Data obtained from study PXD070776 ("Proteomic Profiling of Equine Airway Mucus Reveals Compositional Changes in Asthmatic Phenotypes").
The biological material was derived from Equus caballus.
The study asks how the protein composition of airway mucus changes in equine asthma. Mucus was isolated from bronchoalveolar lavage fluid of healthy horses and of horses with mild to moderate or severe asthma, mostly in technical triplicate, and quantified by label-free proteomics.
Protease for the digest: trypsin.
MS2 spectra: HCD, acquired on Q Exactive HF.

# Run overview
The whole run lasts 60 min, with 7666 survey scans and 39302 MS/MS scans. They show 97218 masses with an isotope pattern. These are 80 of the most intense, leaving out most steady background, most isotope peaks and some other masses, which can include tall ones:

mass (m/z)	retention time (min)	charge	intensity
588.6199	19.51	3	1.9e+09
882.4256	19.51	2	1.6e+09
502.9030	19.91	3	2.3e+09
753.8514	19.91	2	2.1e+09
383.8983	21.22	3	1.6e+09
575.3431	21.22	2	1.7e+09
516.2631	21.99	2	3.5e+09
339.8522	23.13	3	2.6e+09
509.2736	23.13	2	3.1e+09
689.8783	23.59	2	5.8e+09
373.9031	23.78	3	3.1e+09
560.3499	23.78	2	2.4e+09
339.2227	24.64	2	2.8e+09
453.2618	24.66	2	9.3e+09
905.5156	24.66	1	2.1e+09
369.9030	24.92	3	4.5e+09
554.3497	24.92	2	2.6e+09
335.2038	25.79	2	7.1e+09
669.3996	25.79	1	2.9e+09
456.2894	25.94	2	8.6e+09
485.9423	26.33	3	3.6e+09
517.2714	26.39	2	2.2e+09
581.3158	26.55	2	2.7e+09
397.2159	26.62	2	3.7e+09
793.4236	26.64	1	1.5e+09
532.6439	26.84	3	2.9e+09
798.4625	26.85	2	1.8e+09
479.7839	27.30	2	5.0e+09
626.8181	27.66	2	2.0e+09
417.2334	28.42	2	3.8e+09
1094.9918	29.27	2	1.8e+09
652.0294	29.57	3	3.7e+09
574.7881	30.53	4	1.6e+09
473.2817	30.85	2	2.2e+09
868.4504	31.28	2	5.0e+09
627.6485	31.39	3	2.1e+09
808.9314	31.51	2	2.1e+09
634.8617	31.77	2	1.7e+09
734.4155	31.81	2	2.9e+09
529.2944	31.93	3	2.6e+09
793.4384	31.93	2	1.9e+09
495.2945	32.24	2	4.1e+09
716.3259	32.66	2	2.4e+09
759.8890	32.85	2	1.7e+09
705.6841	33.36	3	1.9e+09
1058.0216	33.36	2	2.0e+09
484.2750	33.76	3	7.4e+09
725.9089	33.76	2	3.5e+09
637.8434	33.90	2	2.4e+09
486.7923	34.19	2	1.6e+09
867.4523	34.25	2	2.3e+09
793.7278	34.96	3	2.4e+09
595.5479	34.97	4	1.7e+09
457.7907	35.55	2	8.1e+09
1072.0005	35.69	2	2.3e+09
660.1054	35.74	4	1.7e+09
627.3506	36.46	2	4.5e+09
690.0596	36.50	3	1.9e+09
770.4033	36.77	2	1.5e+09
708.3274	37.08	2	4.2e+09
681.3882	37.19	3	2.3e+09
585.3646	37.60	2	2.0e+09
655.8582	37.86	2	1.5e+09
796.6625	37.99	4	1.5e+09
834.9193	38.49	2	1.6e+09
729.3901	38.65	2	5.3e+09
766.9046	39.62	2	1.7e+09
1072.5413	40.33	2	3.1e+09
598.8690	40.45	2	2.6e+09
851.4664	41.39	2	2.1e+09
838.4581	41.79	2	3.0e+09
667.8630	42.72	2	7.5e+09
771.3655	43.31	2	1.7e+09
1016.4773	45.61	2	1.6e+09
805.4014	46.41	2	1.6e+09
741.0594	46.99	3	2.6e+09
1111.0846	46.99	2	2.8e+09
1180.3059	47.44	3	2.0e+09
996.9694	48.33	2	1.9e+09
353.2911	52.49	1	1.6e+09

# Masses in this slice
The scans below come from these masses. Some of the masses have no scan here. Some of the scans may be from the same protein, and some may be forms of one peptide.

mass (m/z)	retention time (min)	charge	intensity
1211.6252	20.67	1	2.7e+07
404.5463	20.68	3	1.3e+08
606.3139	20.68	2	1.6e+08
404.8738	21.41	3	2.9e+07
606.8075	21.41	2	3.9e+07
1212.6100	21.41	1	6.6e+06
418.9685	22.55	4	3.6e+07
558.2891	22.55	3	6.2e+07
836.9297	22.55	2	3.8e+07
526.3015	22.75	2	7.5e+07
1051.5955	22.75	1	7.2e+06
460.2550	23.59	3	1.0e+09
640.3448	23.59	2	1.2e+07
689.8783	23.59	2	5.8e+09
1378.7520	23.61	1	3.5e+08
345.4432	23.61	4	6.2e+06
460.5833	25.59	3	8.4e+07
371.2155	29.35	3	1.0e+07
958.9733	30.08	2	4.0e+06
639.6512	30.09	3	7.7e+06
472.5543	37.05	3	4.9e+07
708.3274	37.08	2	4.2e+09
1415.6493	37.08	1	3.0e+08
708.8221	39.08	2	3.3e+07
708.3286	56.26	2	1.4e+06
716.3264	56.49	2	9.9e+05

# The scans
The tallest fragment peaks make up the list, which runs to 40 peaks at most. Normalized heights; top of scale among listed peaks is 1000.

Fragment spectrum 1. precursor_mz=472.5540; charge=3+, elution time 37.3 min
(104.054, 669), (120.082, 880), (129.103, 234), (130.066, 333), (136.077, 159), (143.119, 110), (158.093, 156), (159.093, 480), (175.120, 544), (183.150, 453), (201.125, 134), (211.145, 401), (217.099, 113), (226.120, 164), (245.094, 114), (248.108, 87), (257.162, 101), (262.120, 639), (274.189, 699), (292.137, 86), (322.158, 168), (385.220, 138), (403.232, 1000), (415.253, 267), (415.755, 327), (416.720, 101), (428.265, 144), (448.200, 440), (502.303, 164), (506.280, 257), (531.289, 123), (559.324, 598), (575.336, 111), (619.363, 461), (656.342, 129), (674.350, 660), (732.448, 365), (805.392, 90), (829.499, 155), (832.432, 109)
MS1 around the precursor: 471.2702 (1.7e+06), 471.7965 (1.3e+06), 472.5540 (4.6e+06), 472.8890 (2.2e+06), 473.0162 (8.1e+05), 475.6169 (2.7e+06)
Candidates, best first:
* FNWYMDGVEVR, 0.99
From: Immunoglobulin gamma 1 heavy chain constant region (IGHC1, Q95M34)
Peak labels:
104.054	imm(M)
120.082	imm(F)
136.077	imm(Y)
158.093	y1-NH3
159.093	imm(W)
175.120	y1
245.094	b2-NH3
257.162	y2-NH3
262.120	b2
274.189	y2
385.220	y3-H2O
403.232	y3
448.200	b3
502.303	y4
559.324	y5
656.342	y6-H2O
674.350	y6
805.392	y7

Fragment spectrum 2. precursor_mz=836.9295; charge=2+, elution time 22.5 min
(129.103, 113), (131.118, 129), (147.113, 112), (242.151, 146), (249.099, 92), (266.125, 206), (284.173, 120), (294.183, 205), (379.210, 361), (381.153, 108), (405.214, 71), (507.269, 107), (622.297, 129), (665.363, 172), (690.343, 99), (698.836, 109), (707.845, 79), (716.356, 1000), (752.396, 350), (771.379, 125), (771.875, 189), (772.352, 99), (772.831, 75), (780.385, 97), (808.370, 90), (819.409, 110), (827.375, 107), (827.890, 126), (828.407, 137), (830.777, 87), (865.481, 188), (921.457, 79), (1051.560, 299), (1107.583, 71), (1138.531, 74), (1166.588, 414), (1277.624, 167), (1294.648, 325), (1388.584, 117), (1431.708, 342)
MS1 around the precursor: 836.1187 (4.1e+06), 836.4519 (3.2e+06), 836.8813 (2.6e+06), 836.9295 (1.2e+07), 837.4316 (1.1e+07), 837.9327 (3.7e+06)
Candidates, best first:
* IQHQDWLSGK(+57.02)EFK, 0.70
From: Immunoglobulin gamma 1 heavy chain constant region (IGHC1, Q95M34), if the peptide is right
Peak labels:
129.103	y1-H2O
147.113	y1
242.151	b2
266.125	internal-QH
294.183	y2
379.210	b3
381.153	internal-HQD
405.214	y3-H2O
507.269	b4
622.297	b5
665.363	y5
690.343	b11(2+)
707.845	y11-NH3(2+)
716.356	y11(2+)
752.396	y6
771.379	y12-H2O(2+)
771.875	y12-NH3(2+)
780.385	y12(2+)
808.370	b6
828.407	parent-NH3(2+)
865.481	y7
921.457	b7
1051.560	y8
1166.588	y9
1277.624	y10-NH3
1294.648	y10
1431.708	y11

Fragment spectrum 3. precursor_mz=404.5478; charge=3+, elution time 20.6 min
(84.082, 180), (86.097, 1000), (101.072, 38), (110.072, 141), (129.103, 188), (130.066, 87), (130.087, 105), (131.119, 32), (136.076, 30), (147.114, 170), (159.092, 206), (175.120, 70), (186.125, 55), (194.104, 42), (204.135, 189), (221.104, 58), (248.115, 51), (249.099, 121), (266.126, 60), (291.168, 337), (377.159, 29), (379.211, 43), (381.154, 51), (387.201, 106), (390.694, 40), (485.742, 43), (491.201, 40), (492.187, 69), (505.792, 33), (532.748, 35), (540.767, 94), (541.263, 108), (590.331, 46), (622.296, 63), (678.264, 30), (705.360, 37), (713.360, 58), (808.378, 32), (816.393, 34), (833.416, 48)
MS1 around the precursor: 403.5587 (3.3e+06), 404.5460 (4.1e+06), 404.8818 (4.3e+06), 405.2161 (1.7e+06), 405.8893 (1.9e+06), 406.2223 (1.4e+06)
Candidates, best first:
* IQHQDWLSGK, 0.99
From: Immunoglobulin gamma 1 heavy chain constant region (IGHC1, Q95M34)
Peak labels:
84.082	imm(K-NH3)
86.097	imm(L/I)
101.072	imm(Q)
110.072	imm(H)
129.103	y1-H2O
130.087	y1-NH3
147.114	y1
159.092	imm(W)
186.125	y2-H2O
204.135	y2
266.126	internal-QH
291.168	y3
379.211	b3
381.154	internal-HQD
485.742	y8(2+)
540.767	y9-H2O(2+)
541.263	y9-NH3(2+)
590.331	y5
622.296	b5
705.360	y6
808.378	b6
816.393	y7-NH3
833.416	y7

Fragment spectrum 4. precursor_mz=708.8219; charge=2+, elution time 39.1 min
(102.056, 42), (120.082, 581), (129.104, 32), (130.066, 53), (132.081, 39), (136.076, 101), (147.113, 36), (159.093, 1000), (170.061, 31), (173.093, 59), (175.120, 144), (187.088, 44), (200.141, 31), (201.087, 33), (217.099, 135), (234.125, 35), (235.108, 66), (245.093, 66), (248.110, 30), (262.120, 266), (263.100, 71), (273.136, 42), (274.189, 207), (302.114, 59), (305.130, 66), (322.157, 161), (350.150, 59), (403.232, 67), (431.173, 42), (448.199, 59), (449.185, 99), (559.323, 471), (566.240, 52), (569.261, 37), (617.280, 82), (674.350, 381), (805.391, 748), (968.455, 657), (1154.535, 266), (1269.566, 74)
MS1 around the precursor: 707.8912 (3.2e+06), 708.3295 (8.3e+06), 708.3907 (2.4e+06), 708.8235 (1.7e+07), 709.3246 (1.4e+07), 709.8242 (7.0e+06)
Relative to scan 1, this peptide measures about 0.99 Da heavier. The peaks in common include scan 1's y1, y2, y3, y5, y6 and y7. Shifted by that mass: scan 1's b3 to 449.185.
Candidates, best first:
* FN(+0.98)WYMDGVEVR, 0.90
* FNWYMDGVEVR as its M+1 isotope, 0.10
From: Immunoglobulin gamma 1 heavy chain constant region (IGHC1, Q95M34)
Peak labels, assuming the first:
102.056	imm(E)
120.082	imm(F)
136.076	imm(Y)
159.093	imm(W)
175.120	y1
235.108	a2
245.093	b2-H2O
274.189	y2
302.114	internal-N(+0.98)W
322.157	internal-WY-CO
350.150	internal-WY
403.232	y3
431.173	b3-H2O
449.185	b3
559.323	y5
569.261	y9-NH3(2+)
674.350	y6
805.391	y7
968.455	y8
1154.535	y9
1269.566	y10

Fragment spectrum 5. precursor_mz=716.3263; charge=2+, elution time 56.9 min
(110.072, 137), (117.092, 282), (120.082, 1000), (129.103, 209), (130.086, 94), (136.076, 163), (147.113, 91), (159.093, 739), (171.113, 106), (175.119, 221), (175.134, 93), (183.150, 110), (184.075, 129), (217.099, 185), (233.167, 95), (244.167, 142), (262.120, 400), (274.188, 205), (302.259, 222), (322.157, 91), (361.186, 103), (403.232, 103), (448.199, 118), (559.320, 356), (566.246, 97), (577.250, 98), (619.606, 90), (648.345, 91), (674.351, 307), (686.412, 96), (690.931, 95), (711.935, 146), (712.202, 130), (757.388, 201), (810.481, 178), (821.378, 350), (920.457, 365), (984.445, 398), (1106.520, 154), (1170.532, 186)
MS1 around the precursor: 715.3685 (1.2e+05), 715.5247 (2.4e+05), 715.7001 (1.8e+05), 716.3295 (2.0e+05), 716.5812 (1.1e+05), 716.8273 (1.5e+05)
Relative to scan 1, the neutral mass is about 16.00 Da heavier. The peaks in common include that scan's b2, b3, y1, y2, y3, y5 and y6. Moved by the same mass: scan 1's y7 to 821.378.
Candidates, best first:
* FNWYM(+15.99)DGVEVR, 0.99
From: Immunoglobulin gamma 1 heavy chain constant region (IGHC1, Q95M34)
Peak labels:
120.082	imm(F)
136.076	imm(Y)
159.093	imm(W)
175.119	y1
262.120	b2
274.188	y2
403.232	y3
448.199	b3
559.320	y5
577.250	y9-NH3(2+)
674.351	y6
757.388	y7-CH4SO
821.378	y7
984.445	y8
1170.532	y9

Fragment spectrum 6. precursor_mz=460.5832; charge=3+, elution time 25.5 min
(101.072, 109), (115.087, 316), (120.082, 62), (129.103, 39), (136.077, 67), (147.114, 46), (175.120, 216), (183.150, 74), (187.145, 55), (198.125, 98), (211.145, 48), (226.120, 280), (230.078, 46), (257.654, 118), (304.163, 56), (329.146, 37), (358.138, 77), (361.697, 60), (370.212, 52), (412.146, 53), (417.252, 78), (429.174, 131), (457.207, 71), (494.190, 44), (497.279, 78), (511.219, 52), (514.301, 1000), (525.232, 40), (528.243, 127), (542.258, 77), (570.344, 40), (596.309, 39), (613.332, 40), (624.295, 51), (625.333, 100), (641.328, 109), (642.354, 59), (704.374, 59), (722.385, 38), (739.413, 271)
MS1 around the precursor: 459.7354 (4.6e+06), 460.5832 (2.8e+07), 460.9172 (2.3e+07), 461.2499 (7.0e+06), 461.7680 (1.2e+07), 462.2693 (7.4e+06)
Candidates, best first:
* VN(+0.98)NQALPQPIER, 0.55
* VNN(+0.98)QALPQPIER, 0.40
From: Immunoglobulin gamma 1 heavy chain constant region (IGHC1, Q95M34)
Peak labels, assuming the first:
101.072	imm(Q)
175.120	y1
183.150	internal-LP-CO
198.125	internal-PQ-CO
211.145	internal-LP
226.120	internal-PQ
230.078	internal-N(+0.98)N
257.654	y4(2+)
304.163	y2
329.146	b3
358.138	internal-N(+0.98)NQ
361.697	y6-NH3(2+)
370.212	y6(2+)
417.252	y3
429.174	internal-N(+0.98)NQA
457.207	b4
497.279	y4-NH3
511.219	b5-NH3
514.301	y4
528.243	b5
613.332	a6
624.295	b6-NH3
625.333	y5-NH3
641.328	b6
642.354	y5
722.385	y6-NH3
739.413	y6

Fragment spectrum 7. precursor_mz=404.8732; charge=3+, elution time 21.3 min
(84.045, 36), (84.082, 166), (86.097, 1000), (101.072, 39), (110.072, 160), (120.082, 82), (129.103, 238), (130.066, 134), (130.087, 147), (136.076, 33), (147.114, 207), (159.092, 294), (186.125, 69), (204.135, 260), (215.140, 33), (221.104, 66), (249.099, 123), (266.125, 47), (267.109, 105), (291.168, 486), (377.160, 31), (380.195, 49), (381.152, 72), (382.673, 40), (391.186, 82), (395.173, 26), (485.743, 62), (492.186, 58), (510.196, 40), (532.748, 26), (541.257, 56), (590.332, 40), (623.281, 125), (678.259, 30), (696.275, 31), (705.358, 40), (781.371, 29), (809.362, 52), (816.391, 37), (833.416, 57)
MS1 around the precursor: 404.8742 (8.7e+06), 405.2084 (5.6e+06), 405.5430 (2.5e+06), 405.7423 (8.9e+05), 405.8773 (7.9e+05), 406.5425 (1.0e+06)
Compared with scan 3, the neutral mass is about 0.98 Da heavier. Shared peaks include scan 3's y1, y2, y3, y5, y6, y7 and y8(2+). Moved by the same mass: that scan's b3 to 380.195, b5 to 623.281, b6 to 809.362.
Candidates, best first:
* IQ(+0.98)HQDWLSGK, 0.98
From: Immunoglobulin gamma 1 heavy chain constant region (IGHC1, Q95M34)
Peak labels:
84.045	imm(Q-NH3)
84.082	imm(K-NH3)
86.097	imm(L/I)
101.072	imm(Q)
110.072	imm(H)
129.103	y1-H2O
130.087	y1-NH3
147.114	y1
159.092	imm(W)
186.125	y2-H2O
204.135	y2
215.140	a2
266.125	internal-HQ
267.109	internal-Q(+0.98)H
291.168	y3
380.195	b3
381.152	internal-HQD
485.743	y8(2+)
510.196	internal-Q(+0.98)HQD
541.257	y9-H2O(2+)
590.332	y5
623.281	b5
705.358	y6
781.371	a6
809.362	b6
816.391	y7-NH3
833.416	y7

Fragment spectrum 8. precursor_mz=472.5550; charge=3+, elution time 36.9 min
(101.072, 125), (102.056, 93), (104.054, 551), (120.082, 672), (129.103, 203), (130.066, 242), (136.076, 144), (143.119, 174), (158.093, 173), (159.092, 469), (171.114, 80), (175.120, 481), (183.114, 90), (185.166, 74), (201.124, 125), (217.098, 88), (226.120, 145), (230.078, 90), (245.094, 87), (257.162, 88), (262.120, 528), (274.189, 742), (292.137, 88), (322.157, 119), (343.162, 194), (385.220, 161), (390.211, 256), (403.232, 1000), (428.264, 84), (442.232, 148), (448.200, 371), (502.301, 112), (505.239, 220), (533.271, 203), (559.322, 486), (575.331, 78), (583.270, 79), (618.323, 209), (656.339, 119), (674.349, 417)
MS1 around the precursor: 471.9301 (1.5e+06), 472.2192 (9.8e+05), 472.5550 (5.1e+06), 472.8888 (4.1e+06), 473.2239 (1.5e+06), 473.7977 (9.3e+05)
The same precursor as scan 1 and at about the same time. The peaks in common include scan 1's b2, b3, y1, y2, y3, y4, y5 and y6.
Candidates, best first:
* FNWYMDGVEVR, 0.99
From: Immunoglobulin gamma 1 heavy chain constant region (IGHC1, Q95M34)
Peak labels:
102.056	imm(E)
104.054	imm(M)
120.082	imm(F)
136.076	imm(Y)
158.093	y1-NH3
159.092	imm(W)
175.120	y1
245.094	b2-NH3
257.162	y2-NH3
262.120	b2
274.189	y2
385.220	y3-H2O
403.232	y3
448.200	b3
502.301	y4
559.322	y5
656.339	y6-H2O
674.349	y6

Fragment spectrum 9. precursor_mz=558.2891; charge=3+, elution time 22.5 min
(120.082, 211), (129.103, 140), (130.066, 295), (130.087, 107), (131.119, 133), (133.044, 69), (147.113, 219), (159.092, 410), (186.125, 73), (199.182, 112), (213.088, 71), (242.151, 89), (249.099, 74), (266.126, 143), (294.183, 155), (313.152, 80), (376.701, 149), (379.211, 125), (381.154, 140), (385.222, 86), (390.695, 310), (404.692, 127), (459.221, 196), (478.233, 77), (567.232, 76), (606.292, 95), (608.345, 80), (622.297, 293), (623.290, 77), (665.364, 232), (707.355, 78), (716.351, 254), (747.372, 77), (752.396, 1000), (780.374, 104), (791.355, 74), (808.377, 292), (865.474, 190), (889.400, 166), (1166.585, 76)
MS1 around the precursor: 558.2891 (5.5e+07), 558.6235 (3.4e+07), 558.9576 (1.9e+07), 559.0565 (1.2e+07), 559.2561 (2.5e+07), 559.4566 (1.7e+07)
Relative to scan 3, this peptide measures about 461.22 Da heavier. Shared peaks include that scan's b3, b5, b6 and y1. Moved by the same mass, divided by the ion's charge: that scan's y2 to 665.364 (y5 here), y3 to 752.396 (y6 here), y6 to 1166.585 (y9 here), y8(2+) to 716.351 (y11(2+) here).
Candidates, best first:
* IQHQDWLSGK(+57.02)EFK, 0.70
From: Immunoglobulin gamma 1 heavy chain constant region (IGHC1, Q95M34), if the peptide is right
Peak labels:
120.082	imm(F)
129.103	y1-H2O
130.087	y1-NH3
147.113	y1
159.092	imm(W)
242.151	b2
266.126	internal-QH
294.183	y2
376.701	y6(2+)
379.211	b3
381.154	internal-HQD
404.692	b6(2+)
459.221	internal-SGK(+57.02)E
567.232	internal-HQDW
608.345	y4
622.297	b5
665.364	y5
707.355	y11-H2O(2+)
716.351	y11(2+)
752.396	y6
791.355	b6-NH3
808.377	b6
865.474	y7
1166.585	y9

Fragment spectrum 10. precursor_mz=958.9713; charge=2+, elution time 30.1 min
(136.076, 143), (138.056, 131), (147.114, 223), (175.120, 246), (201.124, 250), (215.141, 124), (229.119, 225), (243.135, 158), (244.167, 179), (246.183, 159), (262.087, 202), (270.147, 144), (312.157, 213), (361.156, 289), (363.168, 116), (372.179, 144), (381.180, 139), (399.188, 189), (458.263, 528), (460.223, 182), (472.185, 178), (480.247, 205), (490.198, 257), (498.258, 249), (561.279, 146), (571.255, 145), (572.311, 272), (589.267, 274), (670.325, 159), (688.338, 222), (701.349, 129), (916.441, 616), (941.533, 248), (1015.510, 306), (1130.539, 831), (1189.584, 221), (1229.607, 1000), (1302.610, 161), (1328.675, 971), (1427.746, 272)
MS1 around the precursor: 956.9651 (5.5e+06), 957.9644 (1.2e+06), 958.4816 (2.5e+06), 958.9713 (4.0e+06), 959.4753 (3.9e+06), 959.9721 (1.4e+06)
Candidates, best first:
* EVTC(+57.02)VVVDVSQENPDVK, 0.99
From: Immunoglobulin gamma 1 heavy chain constant region (IGHC1, Q95M34)
Peak labels:
147.114	y1
201.124	a2
229.119	b2
246.183	y2
262.087	internal-TC(+57.02)
312.157	b3-H2O
361.156	internal-VTC(+57.02)
458.263	y4
460.223	internal-VTC(+57.02)V
472.185	b4-H2O
490.198	b4
571.255	b5-H2O
572.311	y5
589.267	b5
670.325	b6-H2O
688.338	b6
701.349	y6
916.441	y8
1015.510	y9
1130.539	y10
1229.607	y11
1328.675	y12
1427.746	y13

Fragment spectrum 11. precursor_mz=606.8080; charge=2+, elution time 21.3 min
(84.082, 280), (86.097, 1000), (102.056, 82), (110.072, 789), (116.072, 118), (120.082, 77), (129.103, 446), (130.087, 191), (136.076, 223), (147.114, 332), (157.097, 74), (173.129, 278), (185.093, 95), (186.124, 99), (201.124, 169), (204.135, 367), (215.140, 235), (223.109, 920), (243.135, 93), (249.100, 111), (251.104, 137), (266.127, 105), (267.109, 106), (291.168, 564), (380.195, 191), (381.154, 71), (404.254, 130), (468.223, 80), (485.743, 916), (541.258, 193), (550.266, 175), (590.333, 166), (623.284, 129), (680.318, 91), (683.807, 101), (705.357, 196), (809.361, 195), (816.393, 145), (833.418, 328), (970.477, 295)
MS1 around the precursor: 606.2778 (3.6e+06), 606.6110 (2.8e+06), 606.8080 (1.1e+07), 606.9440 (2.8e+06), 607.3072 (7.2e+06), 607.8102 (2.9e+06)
The same neutral mass as scan 7, in a different charge state and at about the same time. The peaks in common include scan 7's b6, y1, y2, y3, y5, y6, y7 and y8(2+).
Candidates, best first:
* IQ(+0.98)HQDWLSGK, 0.99
From: Immunoglobulin gamma 1 heavy chain constant region (IGHC1, Q95M34)
Peak labels:
84.082	imm(K-NH3)
86.097	imm(L/I)
110.072	imm(H)
129.103	y1-H2O
130.087	y1-NH3
147.114	y1
173.129	internal-LS-CO
186.124	y2-H2O
201.124	internal-LS
204.135	y2
215.140	a2
243.135	b2
266.127	internal-HQ
267.109	internal-Q(+0.98)H
291.168	y3
380.195	b3
381.154	internal-HQD
404.254	y4
485.743	y8(2+)
541.258	y9-H2O(2+)
550.266	y9(2+)
590.333	y5
623.284	b5
705.357	y6
809.361	b6
816.393	y7-NH3
833.418	y7
970.477	y8

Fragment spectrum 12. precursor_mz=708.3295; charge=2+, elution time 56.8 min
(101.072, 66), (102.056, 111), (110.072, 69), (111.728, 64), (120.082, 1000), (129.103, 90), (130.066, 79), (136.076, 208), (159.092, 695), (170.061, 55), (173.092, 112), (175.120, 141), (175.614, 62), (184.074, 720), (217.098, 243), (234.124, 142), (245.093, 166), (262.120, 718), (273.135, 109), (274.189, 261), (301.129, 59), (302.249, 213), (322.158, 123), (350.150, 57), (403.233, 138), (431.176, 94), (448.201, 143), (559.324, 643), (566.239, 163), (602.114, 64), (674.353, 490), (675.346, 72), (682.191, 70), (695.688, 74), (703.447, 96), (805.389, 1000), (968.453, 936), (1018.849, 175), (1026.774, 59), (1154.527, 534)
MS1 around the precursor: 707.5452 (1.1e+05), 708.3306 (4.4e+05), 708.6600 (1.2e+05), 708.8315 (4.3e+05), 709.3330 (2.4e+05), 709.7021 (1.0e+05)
The same neutral mass as scan 8, at another charge, but 20 min later. Recurring here: scan 8's b2, b3, y1, y2, y3, y5 and y6.
Candidates, best first:
* FNWYMDGVEVR, 0.99
From: Immunoglobulin gamma 1 heavy chain constant region (IGHC1, Q95M34)
Peak labels:
102.056	imm(E)
120.082	imm(F)
136.076	imm(Y)
159.092	imm(W)
175.120	y1
234.124	a2
245.093	b2-NH3
262.120	b2
273.135	internal-NW-CO
274.189	y2
301.129	internal-NW
322.158	internal-WY-CO
350.150	internal-WY
403.233	y3
431.176	b3-NH3
448.201	b3
559.324	y5
674.353	y6
805.389	y7
968.453	y8
1154.527	y9

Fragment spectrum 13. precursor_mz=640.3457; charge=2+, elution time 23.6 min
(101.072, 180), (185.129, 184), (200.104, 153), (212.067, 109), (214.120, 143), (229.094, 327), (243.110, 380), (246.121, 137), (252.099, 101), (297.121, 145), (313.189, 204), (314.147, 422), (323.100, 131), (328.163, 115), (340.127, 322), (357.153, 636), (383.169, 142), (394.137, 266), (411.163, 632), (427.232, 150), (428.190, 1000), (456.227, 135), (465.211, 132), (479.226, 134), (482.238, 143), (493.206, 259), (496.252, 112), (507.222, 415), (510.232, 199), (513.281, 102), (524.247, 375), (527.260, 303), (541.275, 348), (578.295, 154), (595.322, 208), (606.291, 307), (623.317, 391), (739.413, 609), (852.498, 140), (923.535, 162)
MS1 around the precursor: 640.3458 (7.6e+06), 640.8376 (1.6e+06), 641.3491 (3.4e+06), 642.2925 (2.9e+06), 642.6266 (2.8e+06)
Candidates, best first:
* NNQALPQPIER, 0.80
From: Immunoglobulin gamma 1 heavy chain constant region (IGHC1, Q95M34), if the peptide is right
Peak labels:
101.072	imm(Q)
185.129	internal-AL
200.104	internal-QA
212.067	b2-NH3
229.094	b2
243.110	internal-NQ
313.189	internal-QAL
314.147	internal-NQA
340.127	b3-NH3
357.153	b3
411.163	b4-NH3
427.232	internal-NQAL
428.190	b4
513.281	a5
524.247	b5-NH3
541.275	b5
739.413	y6
852.498	y7
923.535	y8

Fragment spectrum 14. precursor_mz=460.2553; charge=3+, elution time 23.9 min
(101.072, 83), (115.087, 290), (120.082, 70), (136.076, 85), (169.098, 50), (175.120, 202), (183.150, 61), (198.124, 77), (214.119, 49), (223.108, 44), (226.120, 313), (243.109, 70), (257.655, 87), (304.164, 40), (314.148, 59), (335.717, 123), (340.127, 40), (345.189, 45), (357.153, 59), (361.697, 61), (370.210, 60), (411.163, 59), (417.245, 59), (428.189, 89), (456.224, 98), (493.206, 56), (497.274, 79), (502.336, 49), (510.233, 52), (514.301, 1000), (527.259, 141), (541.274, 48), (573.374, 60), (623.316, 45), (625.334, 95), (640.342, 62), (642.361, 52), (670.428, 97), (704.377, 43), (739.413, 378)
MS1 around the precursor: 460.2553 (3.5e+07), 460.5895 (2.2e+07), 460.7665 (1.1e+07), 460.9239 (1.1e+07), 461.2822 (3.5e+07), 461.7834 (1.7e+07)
Candidates, best first:
* VNNQALPQPIER, 0.99
From: Immunoglobulin gamma 1 heavy chain constant region (IGHC1, Q95M34)
Peak labels:
101.072	imm(Q)
175.120	y1
198.124	internal-PQ-CO
214.119	b2
226.120	internal-PQ
243.109	internal-NQ
257.655	y4(2+)
304.164	y2
314.148	internal-NQA
357.153	internal-NNQ
361.697	y6-NH3(2+)
370.210	y6(2+)
417.245	y3
428.189	internal-NNQA
456.224	b4
497.274	y4-NH3
510.233	b5-NH3
514.301	y4
527.259	b5
623.316	b6-NH3
625.334	y5-NH3
640.342	b6
642.361	y5
739.413	y6

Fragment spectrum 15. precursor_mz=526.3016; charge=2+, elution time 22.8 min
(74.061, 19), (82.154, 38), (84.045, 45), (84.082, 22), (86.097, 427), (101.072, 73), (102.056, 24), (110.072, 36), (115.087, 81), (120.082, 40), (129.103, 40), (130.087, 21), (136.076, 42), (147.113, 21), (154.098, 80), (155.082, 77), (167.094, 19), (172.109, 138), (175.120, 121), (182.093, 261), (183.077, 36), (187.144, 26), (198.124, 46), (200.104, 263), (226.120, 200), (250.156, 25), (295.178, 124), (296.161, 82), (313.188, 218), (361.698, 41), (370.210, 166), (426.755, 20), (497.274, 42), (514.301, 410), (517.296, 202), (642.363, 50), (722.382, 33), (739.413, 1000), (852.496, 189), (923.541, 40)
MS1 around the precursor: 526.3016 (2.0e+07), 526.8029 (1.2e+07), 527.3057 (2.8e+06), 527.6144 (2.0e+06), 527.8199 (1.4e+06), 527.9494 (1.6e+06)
Relative to scan 14, the neutral mass is about 327.16 Da lighter. The peaks in common include scan 14's y1, y4, y5, y6 and y6(2+). Moved by the same mass: that scan's b5 to 200.104 (b2 here), b6 to 313.188 (b3 here).
Candidates, best first:
* QALPQPIER, 0.99
From: Immunoglobulin gamma 1 heavy chain constant region (IGHC1, Q95M34)
Peak labels:
84.045	imm(E-H2O)
86.097	imm(L/I)
101.072	a1
102.056	imm(E)
172.109	a2
175.120	y1
182.093	b2-H2O
183.077	b2-NH3
198.124	internal-PQ-CO
200.104	b2
226.120	internal-PQ
295.178	b3-H2O
296.161	b3-NH3
313.188	b3
361.698	y6-NH3(2+)
370.210	y6(2+)
426.755	y7(2+)
497.274	y4-NH3
514.301	y4
517.296	parent-H2O(2+)
642.363	y5
722.382	y6-NH3
739.413	y6
852.496	y7
923.541	y8

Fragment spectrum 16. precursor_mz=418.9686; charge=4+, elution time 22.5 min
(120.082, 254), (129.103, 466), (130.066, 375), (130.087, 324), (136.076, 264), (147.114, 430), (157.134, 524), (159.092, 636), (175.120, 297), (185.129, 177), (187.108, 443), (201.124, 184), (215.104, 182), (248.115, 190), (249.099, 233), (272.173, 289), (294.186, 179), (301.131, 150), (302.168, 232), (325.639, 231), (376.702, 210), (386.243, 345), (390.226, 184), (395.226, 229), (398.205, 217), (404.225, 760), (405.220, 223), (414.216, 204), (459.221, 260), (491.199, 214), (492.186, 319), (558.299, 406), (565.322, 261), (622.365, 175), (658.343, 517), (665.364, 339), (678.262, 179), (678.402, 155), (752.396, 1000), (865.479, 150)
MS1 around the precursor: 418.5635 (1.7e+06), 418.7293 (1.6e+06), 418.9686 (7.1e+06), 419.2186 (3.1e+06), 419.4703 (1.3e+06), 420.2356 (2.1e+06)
Candidates, best first:
* IQHQDWLSGK(+57.02)EFK, 0.40
From: Immunoglobulin gamma 1 heavy chain constant region (IGHC1, Q95M34), if the peptide is right
Peak labels:
120.082	imm(F)
129.103	y1-H2O
130.087	y1-NH3
147.114	y1
159.092	imm(W)
294.186	y2
376.702	y6(2+)
405.220	y3-H2O
459.221	internal-SGK(+57.02)E
665.364	y5
752.396	y6
865.479	y7

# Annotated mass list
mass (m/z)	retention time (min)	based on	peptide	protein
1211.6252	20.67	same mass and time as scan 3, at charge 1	IQHQDWLSGK	IGHC1
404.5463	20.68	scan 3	IQHQDWLSGK	IGHC1
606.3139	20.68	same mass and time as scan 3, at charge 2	IQHQDWLSGK	IGHC1
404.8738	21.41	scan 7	IQ(+0.98)HQDWLSGK	IGHC1
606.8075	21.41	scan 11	IQ(+0.98)HQDWLSGK	IGHC1
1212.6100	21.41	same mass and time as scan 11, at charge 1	IQ(+0.98)HQDWLSGK	IGHC1
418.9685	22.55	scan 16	IQHQDWLSGK(+57.02)EFK (only a guess)	IGHC1, if the peptide is right
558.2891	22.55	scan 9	IQHQDWLSGK(+57.02)EFK (uncertain)	IGHC1, if the peptide is right
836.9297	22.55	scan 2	IQHQDWLSGK(+57.02)EFK (uncertain)	IGHC1, if the peptide is right
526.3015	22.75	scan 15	QALPQPIER	IGHC1
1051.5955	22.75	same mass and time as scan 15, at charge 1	QALPQPIER	IGHC1
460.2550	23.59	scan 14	VNNQALPQPIER	IGHC1
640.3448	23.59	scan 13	NNQALPQPIER (uncertain)	IGHC1, if the peptide is right
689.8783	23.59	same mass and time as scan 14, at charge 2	VNNQALPQPIER	IGHC1
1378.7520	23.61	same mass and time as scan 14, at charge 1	VNNQALPQPIER	IGHC1
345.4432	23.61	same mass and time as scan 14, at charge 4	VNNQALPQPIER	IGHC1
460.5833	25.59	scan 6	VN(+0.98)NQALPQPIER (site uncertain)	IGHC1
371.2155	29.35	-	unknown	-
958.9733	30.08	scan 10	EVTC(+57.02)VVVDVSQENPDVK	IGHC1
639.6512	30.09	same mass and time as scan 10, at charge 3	EVTC(+57.02)VVVDVSQENPDVK	IGHC1
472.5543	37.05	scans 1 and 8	FNWYMDGVEVR	IGHC1
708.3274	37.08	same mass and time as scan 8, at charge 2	FNWYMDGVEVR	IGHC1
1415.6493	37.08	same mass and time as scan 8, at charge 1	FNWYMDGVEVR	IGHC1
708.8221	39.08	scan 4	FN(+0.98)WYMDGVEVR	IGHC1
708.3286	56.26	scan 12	FNWYMDGVEVR	IGHC1
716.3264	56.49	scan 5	FNWYM(+15.99)DGVEVR	IGHC1

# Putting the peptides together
- Scans 1, 3, 4, 5, 6, 7, 8, 10, 11, 12, 14 and 15: 5 peptides of Immunoglobulin gamma 1 heavy chain constant region (IGHC1, Q95M34). These scans cover residues 146-173, 196-205 and 211-222 of its 337 residues. Scans 2, 9, 13 and 16 may belong here too.